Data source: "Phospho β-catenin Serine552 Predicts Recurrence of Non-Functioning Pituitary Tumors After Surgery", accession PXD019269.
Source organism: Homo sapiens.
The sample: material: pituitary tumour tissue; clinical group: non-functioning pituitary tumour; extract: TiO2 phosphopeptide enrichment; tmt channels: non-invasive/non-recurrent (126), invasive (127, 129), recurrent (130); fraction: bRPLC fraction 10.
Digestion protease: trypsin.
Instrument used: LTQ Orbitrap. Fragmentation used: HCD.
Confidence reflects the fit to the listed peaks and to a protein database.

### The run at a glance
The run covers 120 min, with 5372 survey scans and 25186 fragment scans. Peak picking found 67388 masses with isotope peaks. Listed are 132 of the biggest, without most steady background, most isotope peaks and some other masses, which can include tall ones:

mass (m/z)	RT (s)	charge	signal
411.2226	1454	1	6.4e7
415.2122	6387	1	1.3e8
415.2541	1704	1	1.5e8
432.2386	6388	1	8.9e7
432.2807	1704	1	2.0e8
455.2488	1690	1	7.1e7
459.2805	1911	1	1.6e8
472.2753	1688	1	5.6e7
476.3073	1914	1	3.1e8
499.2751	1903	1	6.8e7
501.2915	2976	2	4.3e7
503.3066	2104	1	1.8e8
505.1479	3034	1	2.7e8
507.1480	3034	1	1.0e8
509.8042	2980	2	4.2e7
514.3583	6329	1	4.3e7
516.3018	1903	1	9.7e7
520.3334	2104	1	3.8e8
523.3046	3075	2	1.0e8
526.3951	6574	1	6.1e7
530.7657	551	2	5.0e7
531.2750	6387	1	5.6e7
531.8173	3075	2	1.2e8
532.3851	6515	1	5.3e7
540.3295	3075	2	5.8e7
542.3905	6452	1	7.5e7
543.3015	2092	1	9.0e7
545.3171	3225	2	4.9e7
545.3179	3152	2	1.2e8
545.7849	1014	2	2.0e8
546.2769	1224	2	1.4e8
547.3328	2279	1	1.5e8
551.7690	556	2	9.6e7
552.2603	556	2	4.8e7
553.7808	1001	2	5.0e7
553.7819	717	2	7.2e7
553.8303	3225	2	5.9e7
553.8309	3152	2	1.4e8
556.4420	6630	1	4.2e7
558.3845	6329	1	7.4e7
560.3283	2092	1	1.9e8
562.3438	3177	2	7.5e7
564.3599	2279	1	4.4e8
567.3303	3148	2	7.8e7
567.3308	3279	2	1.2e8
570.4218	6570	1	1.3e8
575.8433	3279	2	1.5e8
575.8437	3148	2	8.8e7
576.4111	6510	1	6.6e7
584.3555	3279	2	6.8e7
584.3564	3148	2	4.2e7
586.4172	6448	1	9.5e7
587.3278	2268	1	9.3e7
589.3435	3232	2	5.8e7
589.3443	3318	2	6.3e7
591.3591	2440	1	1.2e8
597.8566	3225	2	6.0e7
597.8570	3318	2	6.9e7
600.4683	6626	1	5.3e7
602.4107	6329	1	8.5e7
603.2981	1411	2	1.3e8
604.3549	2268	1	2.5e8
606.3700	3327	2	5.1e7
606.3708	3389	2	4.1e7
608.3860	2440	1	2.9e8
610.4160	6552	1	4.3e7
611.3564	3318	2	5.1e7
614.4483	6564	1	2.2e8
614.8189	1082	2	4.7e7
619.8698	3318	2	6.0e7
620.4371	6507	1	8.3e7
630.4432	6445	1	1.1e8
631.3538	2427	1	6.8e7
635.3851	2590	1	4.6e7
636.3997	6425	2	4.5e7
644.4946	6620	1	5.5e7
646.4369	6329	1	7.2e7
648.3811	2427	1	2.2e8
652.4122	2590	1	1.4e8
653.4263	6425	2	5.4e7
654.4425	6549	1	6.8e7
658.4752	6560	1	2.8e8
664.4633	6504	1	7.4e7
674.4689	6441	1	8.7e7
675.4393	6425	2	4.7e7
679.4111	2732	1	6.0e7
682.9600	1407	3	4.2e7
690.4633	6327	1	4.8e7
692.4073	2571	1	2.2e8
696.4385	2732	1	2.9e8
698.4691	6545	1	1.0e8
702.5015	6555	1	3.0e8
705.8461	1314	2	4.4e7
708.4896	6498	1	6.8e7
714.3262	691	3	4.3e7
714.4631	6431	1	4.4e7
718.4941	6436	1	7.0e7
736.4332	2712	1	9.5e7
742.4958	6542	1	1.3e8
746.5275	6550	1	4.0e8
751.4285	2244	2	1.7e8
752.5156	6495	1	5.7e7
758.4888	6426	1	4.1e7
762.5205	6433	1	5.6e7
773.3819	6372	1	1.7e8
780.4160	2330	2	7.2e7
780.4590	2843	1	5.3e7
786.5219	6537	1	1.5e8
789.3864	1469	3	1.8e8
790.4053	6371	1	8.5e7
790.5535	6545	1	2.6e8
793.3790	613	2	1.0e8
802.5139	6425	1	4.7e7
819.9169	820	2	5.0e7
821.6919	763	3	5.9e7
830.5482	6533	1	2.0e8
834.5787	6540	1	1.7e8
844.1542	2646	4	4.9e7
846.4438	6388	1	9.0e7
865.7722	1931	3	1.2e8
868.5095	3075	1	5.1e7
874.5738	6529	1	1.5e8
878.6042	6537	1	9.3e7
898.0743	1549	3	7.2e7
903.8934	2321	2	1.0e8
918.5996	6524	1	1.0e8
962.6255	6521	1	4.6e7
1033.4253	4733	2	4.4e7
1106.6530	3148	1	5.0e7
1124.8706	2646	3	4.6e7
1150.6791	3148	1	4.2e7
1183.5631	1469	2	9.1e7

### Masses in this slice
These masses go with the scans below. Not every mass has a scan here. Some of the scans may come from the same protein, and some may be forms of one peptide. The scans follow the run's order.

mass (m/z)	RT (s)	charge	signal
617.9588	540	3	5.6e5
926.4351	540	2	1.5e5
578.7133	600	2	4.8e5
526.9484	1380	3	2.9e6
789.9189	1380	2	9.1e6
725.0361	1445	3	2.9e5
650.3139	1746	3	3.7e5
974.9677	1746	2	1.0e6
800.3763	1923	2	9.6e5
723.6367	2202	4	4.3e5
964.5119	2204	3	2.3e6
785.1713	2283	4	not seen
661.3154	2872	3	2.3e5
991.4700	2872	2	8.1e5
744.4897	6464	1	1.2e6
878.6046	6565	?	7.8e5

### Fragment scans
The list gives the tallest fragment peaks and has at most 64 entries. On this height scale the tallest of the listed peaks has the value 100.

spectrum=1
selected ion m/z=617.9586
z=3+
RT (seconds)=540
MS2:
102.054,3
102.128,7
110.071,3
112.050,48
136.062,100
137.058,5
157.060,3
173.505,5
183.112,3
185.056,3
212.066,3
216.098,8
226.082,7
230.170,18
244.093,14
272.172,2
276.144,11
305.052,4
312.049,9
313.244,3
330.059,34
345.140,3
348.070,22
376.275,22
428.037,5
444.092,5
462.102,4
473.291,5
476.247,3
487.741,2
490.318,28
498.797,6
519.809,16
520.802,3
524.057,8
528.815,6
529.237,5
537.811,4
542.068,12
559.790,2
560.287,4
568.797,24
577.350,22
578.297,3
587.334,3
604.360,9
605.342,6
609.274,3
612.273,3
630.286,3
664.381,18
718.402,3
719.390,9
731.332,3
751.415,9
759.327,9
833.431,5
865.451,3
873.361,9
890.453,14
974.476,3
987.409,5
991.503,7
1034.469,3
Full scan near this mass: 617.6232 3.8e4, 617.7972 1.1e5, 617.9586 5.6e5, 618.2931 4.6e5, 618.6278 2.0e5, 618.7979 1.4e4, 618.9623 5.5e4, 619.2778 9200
First choice: ERENTENNNSSSNK[+229.1629]
Match probability: 0.99
Interpreted peaks: [(490.32, "y2"), (577.35, "y3"), (376.28, "y1"), (664.38, "y4"), (230.17, "cleaved tag"), (751.42, "y5"), (759.33, "b6"), (873.36, "b7"), (987.41, "b8"), (529.24, "b4"), (473.29, "y2-NH3"), (102.05, "a1"), (345.14, "ENT internal"), (630.29, "b5"), (731.33, "a6"), (865.45, "y6")]

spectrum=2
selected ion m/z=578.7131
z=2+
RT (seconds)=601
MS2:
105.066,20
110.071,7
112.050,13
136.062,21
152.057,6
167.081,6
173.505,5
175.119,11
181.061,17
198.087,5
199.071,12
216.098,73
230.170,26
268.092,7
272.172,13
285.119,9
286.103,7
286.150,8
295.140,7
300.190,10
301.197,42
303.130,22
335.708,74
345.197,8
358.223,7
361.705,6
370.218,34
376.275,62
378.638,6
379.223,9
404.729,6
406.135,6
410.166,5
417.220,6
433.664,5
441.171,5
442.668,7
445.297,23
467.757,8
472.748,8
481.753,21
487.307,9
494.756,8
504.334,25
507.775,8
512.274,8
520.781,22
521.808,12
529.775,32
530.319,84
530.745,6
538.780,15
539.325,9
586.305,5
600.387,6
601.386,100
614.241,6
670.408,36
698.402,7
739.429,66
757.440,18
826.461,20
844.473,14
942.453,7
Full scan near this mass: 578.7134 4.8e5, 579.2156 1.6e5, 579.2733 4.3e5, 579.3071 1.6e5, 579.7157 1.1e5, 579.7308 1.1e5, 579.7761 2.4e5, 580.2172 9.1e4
First choice: no reliable match

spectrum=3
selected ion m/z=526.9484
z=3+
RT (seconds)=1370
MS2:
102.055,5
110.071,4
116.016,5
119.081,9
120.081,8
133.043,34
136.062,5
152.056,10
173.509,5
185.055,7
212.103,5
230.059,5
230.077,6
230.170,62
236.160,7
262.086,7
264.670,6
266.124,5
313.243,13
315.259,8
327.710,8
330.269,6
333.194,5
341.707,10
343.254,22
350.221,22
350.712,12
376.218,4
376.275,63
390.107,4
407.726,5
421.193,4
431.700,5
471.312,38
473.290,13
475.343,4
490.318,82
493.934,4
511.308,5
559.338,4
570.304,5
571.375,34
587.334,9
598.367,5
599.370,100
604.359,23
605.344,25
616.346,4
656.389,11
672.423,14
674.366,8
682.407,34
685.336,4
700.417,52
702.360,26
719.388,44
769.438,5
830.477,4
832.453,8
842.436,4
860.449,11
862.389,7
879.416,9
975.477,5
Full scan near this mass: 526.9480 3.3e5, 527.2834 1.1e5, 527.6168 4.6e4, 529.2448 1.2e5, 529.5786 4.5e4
First choice: [+229.1629]-LQGATC[+57.0215]N[+0.9840]NNK[+229.1629]
Match probability: 0.60
Lower-ranked matches: [+229.1629]-LQGATC[+57.0215]NN[+0.9840]NK[+229.1629] [0.40]
The peaks do not settle the modification site.
Interpreted peaks (best match): [(599.37, "b4"), (490.32, "y2"), (376.28, "y1"), (230.17, "cleaved tag"), (700.42, "b5"), (719.39, "y4"), (471.31, "b2"), (571.38, "a4"), (133.04, "imm. C(cam)"), (682.41, "b5-H2O"), (702.36, "y4-NH3"), (604.36, "y3"), (343.25, "b1"), (672.42, "a5"), (473.29, "y2-NH3"), (860.45, "b6"), (587.33, "y3-NH3"), (879.42, "y5"), (832.45, "a6"), (315.26, "a1"), (262.09, "TC[+57.0215] internal"), (862.39, "y5-NH3"), (230.08, "N[+0.9840]N internal"), (431.70, "y5-NH3++"), (511.31, "b3-NH3"), (975.48, "b7"), (842.44, "b6-H2O"), (390.11, "C[+57.0215]N[+0.9840]N internal")]

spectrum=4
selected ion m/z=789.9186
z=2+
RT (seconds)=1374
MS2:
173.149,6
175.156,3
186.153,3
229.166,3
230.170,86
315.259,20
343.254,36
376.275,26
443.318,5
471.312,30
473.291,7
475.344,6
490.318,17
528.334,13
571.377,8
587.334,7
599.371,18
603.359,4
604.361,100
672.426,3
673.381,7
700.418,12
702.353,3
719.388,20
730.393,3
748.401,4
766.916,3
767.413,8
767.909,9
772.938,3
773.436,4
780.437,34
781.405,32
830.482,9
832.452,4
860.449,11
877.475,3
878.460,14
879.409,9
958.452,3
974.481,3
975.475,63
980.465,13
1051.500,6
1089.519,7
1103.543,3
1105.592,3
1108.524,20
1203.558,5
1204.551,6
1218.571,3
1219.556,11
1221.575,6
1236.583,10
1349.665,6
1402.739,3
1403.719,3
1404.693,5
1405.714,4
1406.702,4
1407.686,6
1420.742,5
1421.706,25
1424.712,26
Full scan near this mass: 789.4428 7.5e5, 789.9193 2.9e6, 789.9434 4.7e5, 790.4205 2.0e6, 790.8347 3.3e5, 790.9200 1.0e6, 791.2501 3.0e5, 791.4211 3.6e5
First choice: [+229.1629]-LQGATC[+57.0215]N[+0.9840]NNK[+229.1629]
Match probability: 0.99
Interpreted peaks: [(604.36, "y3"), (230.17, "cleaved tag"), (975.48, "b7"), (343.25, "b1"), (781.41, "prec-NH3++"), (471.31, "b2"), (376.28, "y1"), (719.39, "y4"), (1108.52, "y8"), (315.26, "a1"), (599.37, "b4"), (490.32, "y2"), (980.47, "y6"), (528.33, "b3"), (700.42, "b5"), (860.45, "b6"), (1219.56, "y9-NH3"), (1236.58, "y9"), (571.38, "a4"), (473.29, "y2-NH3"), (1089.52, "b8"), (587.33, "y3-NH3"), (1051.50, "y7"), (1204.55, "b9 isotope"), (443.32, "a2"), (1203.56, "b9"), (832.45, "a6"), (958.45, "b7-NH3"), (672.43, "a5"), (1218.57, "y9-H2O")]

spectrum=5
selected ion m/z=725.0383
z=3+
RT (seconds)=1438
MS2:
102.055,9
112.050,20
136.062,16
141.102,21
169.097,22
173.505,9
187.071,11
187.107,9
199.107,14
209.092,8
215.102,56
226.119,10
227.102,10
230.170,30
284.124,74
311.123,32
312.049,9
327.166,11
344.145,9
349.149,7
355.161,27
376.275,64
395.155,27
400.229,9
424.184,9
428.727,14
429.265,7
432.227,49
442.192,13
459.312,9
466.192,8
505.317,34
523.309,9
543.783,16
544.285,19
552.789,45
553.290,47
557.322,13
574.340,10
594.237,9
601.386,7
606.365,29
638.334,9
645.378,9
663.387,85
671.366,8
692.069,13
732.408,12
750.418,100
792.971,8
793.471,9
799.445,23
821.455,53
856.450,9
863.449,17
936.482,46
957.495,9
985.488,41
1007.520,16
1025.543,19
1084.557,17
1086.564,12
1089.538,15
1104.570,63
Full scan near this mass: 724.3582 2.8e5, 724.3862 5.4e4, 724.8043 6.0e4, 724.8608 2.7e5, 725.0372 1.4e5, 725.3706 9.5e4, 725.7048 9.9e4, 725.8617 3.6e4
First choice: [+229.1629]-AQQNQGEVPEPQDM[+15.9949]K[+229.1629]
Match probability: 0.99
Interpreted peaks: [(376.28, "y1"), (432.23, "y5++"), (985.49, "b7"), (230.17, "cleaved tag"), (799.45, "y5-CH4SO"), (1025.54, "y7-CH4SO"), (1084.56, "b8"), (863.45, "y5"), (1089.54, "y7"), (557.32, "b3"), (574.34, "y3-CH4SO"), (102.06, "imm. E"), (523.31, "y2"), (638.33, "y3"), (400.23, "y5-CH4SO++"), (459.31, "y2-CH4SO"), (957.50, "a7"), (856.45, "b6"), (671.37, "b4"), (429.27, "b2")]

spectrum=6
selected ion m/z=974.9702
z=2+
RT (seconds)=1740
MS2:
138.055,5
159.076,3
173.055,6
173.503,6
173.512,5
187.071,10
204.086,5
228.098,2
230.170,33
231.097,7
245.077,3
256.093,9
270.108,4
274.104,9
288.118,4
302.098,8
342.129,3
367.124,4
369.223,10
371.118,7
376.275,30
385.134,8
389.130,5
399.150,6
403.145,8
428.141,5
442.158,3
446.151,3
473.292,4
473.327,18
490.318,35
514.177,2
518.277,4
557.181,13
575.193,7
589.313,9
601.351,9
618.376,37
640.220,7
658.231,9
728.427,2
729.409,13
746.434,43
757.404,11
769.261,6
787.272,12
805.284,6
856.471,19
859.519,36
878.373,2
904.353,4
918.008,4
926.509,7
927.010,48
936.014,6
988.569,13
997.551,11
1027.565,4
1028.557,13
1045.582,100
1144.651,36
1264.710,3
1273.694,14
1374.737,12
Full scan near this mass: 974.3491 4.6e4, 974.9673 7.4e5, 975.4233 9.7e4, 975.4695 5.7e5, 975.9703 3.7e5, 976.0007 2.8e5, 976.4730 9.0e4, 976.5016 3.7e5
First choice: DGTDGETEVGEIQQNK[+229.1629]
Match probability: 0.99
Interpreted peaks: [(1045.58, "y7"), (746.43, "y4"), (618.38, "y3"), (1144.65, "y8"), (859.52, "y5"), (490.32, "y2"), (230.17, "cleaved tag"), (376.28, "y1"), (1273.69, "y9"), (729.41, "y4-NH3"), (557.18, "b6-H2O"), (988.57, "y6"), (1028.56, "y7-NH3"), (787.27, "b8-H2O"), (1374.74, "y10"), (187.07, "GE internal"), (601.35, "y3-NH3"), (256.09, "b3-H2O"), (658.23, "b7-H2O"), (274.10, "b3"), (403.15, "TDGE internal"), (302.10, "DGE internal"), (371.12, "b4-H2O"), (231.10, "ET internal"), (575.19, "b6"), (173.06, "b2"), (805.28, "b8"), (428.14, "b5-H2O"), (389.13, "b4"), (270.11, "GET-H2O internal"), (904.35, "b9"), (1027.57, "y7-H2O"), (288.12, "GET internal"), (473.29, "y2-NH3"), (446.15, "b5"), (159.08, "GT internal"), (728.43, "y4-H2O")]

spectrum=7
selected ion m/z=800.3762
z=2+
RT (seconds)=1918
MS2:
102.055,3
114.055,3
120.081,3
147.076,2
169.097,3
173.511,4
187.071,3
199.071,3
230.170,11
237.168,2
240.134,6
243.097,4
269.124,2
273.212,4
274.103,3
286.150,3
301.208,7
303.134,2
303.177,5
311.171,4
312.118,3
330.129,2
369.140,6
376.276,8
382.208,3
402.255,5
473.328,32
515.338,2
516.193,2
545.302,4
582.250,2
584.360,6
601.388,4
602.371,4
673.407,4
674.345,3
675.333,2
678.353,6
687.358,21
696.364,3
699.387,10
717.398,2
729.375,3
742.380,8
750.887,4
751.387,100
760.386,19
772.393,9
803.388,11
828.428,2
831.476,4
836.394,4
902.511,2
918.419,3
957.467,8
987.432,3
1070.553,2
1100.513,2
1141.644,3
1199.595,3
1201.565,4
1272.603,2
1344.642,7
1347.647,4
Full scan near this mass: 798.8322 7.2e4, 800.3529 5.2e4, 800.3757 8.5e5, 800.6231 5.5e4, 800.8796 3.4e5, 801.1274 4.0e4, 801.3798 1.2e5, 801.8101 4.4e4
First choice: [+229.1629]-ATIS[+79.9663]DEEIERQ
Match probability: 0.99
Interpreted peaks: [(751.39, "prec-H3PO4++"), (230.17, "cleaved tag"), (803.39, "y6"), (699.39, "b5-H3PO4"), (957.47, "b7-H3PO4"), (301.21, "b1"), (678.35, "b10-H3PO4++"), (584.36, "b4-H3PO4"), (402.26, "b2"), (303.18, "y2"), (545.30, "y4"), (273.21, "a1"), (1201.57, "y10-H3PO4"), (286.15, "y2-NH3"), (987.43, "y8-H3PO4"), (102.06, "imm. E"), (918.42, "y7"), (1199.60, "b9-H3PO4"), (674.35, "y5"), (828.43, "b6-H3PO4"), (515.34, "b3"), (1070.55, "b8-H3PO4"), (1100.51, "y9-H3PO4"), (147.08, "y1")]

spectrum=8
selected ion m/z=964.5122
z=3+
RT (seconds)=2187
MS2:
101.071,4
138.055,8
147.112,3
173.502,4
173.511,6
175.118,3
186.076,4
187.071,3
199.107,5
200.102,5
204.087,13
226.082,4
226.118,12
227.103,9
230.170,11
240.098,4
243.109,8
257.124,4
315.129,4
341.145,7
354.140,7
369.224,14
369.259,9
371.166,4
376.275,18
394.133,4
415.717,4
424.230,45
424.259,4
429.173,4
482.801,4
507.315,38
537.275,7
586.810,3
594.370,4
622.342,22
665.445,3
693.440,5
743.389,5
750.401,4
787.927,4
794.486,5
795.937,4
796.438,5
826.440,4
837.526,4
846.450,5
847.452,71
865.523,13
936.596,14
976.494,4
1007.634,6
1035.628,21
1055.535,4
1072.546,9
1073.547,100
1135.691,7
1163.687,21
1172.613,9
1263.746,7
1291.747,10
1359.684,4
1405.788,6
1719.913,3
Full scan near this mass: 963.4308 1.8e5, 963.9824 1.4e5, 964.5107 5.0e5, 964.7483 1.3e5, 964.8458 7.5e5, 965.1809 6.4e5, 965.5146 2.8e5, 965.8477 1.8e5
First choice: VLRPQVTAVAQQNQGEVPEPQDMK[+229.1629]
Match probability: 0.99
Interpreted peaks: [(1073.55, "y7"), (847.45, "y5"), (424.23, "y5++"), (507.32, "y2"), (622.34, "y3"), (1163.69, "b11"), (1035.63, "b10"), (376.28, "y1"), (865.52, "b8"), (226.12, "PQ internal"), (230.17, "cleaved tag"), (1291.75, "b12"), (227.10, "PE internal"), (369.26, "b3"), (1172.61, "y8"), (243.11, "QN internal"), (1263.75, "a12"), (537.28, "y7++"), (1135.69, "a11"), (341.15, "PQD internal"), (1007.63, "a10"), (1405.79, "b13"), (199.11, "PE-CO internal"), (200.10, "AQ internal"), (794.49, "b7"), (796.44, "b15++ isotope"), (693.44, "b6"), (1055.54, "y7-H2O"), (371.17, "QQN internal"), (101.07, "imm. Q"), (976.49, "y6"), (257.12, "QQ internal"), (315.13, "QGE internal"), (750.40, "y4"), (482.80, "b9++"), (415.72, "y5-NH3++"), (429.17, "NQGE internal"), (424.26, "b8-H2O++"), (837.53, "a8"), (795.94, "b15++"), (594.37, "b5"), (1719.91, "b16"), (187.07, "GE internal"), (586.81, "y8++"), (665.45, "a6")]

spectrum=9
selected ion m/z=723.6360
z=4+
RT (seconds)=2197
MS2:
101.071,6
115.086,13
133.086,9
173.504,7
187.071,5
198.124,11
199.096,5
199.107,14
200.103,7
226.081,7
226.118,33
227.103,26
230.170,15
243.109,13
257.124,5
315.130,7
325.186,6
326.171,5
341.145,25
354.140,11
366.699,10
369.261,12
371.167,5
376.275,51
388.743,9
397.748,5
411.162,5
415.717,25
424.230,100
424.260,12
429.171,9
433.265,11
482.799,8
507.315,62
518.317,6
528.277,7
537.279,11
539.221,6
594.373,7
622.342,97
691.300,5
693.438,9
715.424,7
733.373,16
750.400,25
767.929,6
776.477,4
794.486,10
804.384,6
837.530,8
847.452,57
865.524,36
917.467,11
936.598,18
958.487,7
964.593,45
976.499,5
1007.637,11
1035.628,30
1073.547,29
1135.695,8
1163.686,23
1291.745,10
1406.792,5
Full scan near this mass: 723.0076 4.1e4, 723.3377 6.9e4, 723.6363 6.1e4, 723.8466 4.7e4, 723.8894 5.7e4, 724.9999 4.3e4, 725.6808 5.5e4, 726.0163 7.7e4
Same neutral mass as scan 8, in a different charge state and at about the same time. The peaks in common include scan 8's y2, y3, y4, y5, y5++, y6, y7 and y7++.
First choice: VLRPQVTAVAQQNQGEVPEPQDMK[+229.1629]
Match probability: 0.99
Interpreted peaks: [(424.23, "y5++"), (622.34, "y3"), (507.32, "y2"), (847.45, "y5"), (376.28, "y1"), (964.59, "b9"), (865.52, "b8"), (226.12, "PQ internal"), (1035.63, "b10"), (1073.55, "y7"), (227.10, "PE internal"), (750.40, "y4"), (341.15, "PQD internal"), (415.72, "y5-NH3++"), (1163.69, "b11"), (936.60, "a9"), (733.37, "y4-NH3"), (230.17, "cleaved tag"), (199.11, "PE-CO internal"), (243.11, "QN internal"), (424.26, "b8-H2O++"), (369.26, "b3"), (198.12, "PQ-CO internal"), (1007.64, "a10"), (433.27, "b8++"), (537.28, "y7++"), (366.70, "y4-H2O++"), (794.49, "b7"), (1291.75, "b12"), (693.44, "b6"), (429.17, "NQGE internal"), (388.74, "b7-H2O++"), (1135.70, "a11"), (482.80, "b9++"), (837.53, "a8"), (958.49, "y6-H2O"), (200.10, "AQ internal"), (315.13, "QGE internal"), (528.28, "y7-H2O++"), (594.37, "b5"), (101.07, "imm. Q"), (518.32, "b10++"), (325.19, "PQV internal"), (371.17, "QQN internal"), (397.75, "b7++"), (187.07, "GE internal"), (257.12, "QQ internal"), (326.17, "EVP internal"), (976.50, "y6"), (776.48, "b7-H2O")]

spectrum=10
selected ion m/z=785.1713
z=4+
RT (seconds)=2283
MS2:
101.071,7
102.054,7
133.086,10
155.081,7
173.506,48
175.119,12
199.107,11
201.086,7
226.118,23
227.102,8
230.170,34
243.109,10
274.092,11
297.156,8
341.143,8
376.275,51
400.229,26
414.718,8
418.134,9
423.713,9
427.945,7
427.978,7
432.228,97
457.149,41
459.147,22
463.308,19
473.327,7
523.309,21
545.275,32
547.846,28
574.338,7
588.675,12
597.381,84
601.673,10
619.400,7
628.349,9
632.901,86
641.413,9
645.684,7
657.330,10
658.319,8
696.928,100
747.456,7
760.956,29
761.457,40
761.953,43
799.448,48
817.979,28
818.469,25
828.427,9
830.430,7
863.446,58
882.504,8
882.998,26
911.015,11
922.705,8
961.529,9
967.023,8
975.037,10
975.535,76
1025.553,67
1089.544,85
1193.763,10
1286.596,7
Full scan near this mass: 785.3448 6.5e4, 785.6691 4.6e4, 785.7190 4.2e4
Against scan 5, the neutral mass is about 964.56 Da heavier. The peaks in common include that scan's y1, y2, y5, y5++ and y7.
First choice: [+229.1629]-VLRPQVTAVAQQN[+0.9840]QGEVPEPQDM[+15.9949]K[+229.1629]
Match probability: 0.60
Lower-ranked matches: [+229.1629]-VLRPQVTAVAQQNQ[+0.9840]GEVPEPQDM[+15.9949]K[+229.1629] [0.30]; [+229.1629]-VLRPQVTAVAQQ[+0.9840]NQGEVPEPQDM[+15.9949]K[+229.1629] [0.10]
The peaks do not settle the modification site.
Interpreted peaks (best match): [(696.93, "b11++"), (432.23, "y5++"), (632.90, "b10++"), (1089.54, "y7"), (597.38, "b9++"), (975.54, "b16++"), (863.45, "y5"), (376.28, "y1"), (799.45, "y5-CH4SO"), (761.95, "b12++ 2nd isotope"), (761.46, "b12++ isotope"), (230.17, "cleaved tag"), (545.28, "y7++"), (760.96, "b12++"), (547.85, "b8++"), (400.23, "y5-CH4SO++"), (818.47, "b13++"), (226.12, "PQ internal"), (523.31, "y2"), (199.11, "PE-CO internal"), (911.02, "b15++"), (1193.76, "b9"), (423.71, "y5-NH3++"), (882.50, "b14++"), (341.14, "PQD internal"), (227.10, "PE internal"), (967.02, "b16-NH3++"), (101.07, "imm. Q"), (574.34, "y3-CH4SO"), (102.05, "imm. E")]

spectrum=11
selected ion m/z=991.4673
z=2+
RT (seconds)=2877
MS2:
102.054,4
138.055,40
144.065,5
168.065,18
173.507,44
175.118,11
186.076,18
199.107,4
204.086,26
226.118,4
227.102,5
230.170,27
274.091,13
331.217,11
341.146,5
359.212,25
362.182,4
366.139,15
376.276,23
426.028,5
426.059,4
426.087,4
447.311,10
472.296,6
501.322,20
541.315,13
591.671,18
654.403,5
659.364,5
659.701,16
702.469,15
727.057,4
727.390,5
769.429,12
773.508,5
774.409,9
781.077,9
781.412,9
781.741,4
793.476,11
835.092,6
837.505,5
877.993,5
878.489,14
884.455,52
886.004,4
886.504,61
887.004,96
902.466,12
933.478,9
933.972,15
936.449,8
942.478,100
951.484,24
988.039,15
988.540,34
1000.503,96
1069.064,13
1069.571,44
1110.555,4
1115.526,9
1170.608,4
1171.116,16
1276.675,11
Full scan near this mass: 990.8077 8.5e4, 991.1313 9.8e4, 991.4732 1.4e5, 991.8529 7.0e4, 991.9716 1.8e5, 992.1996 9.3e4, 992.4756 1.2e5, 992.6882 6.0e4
First choice: [+229.1629]-ELS[+79.9663]LDDPEVEQVSGR
Match probability: 0.99
Interpreted peaks: [(942.48, "prec-H3PO4++"), (1000.50, "y9"), (884.46, "b6-H3PO4"), (230.17, "cleaved tag"), (359.21, "b1"), (541.32, "b3-H3PO4"), (769.43, "b5-H3PO4"), (331.22, "a1"), (175.12, "y1"), (774.41, "y7"), (1115.53, "y10"), (472.30, "b2"), (654.40, "b4-H3PO4"), (1110.56, "b8-H3PO4"), (102.05, "imm. E")]

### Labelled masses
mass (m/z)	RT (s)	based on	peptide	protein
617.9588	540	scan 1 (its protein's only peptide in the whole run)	ERENTENNNSSSNK[+229.1629]	SIX1 (rests on one peptide)
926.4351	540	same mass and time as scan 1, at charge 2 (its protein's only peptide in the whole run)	ERENTENNNSSSNK[+229.1629]	SIX1 (rests on one peptide)
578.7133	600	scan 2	unknown	-
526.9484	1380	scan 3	[+229.1629]-LQGATC[+57.0215]N[+0.9840]NNK[+229.1629] (site uncertain)	DYNC1H1
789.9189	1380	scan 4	[+229.1629]-LQGATC[+57.0215]N[+0.9840]NNK[+229.1629]	DYNC1H1
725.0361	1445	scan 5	[+229.1629]-AQQNQGEVPEPQDM[+15.9949]K[+229.1629]	DYNC1H1
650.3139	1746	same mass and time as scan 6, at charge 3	DGTDGETEVGEIQQNK[+229.1629]	ZCCHC8
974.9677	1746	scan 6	DGTDGETEVGEIQQNK[+229.1629]	ZCCHC8
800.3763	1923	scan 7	[+229.1629]-ATIS[+79.9663]DEEIERQ	CHMP2B
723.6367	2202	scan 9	VLRPQVTAVAQQNQGEVPEPQDMK[+229.1629]	DYNC1H1
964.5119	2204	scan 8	VLRPQVTAVAQQNQGEVPEPQDMK[+229.1629]	DYNC1H1
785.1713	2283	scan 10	[+229.1629]-VLRPQVTAVAQQN[+0.9840]QGEVPEPQDM[+15.9949]K[+229.1629] (site uncertain)	DYNC1H1
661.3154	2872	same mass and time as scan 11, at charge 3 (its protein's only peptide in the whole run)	[+229.1629]-ELS[+79.9663]LDDPEVEQVSGR	AARSD1 (rests on one peptide)
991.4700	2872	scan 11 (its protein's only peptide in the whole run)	[+229.1629]-ELS[+79.9663]LDDPEVEQVSGR	AARSD1 (rests on one peptide)
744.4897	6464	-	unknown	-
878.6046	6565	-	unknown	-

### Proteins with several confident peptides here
- Scans 3, 4, 5, 8, 9 and 10: 3 peptides of Cytoplasmic dynein 1 heavy chain 1 (DYNC1H1, Q14204). These scans cover residues 483-506 and 4565-4574 of its 4646 residues.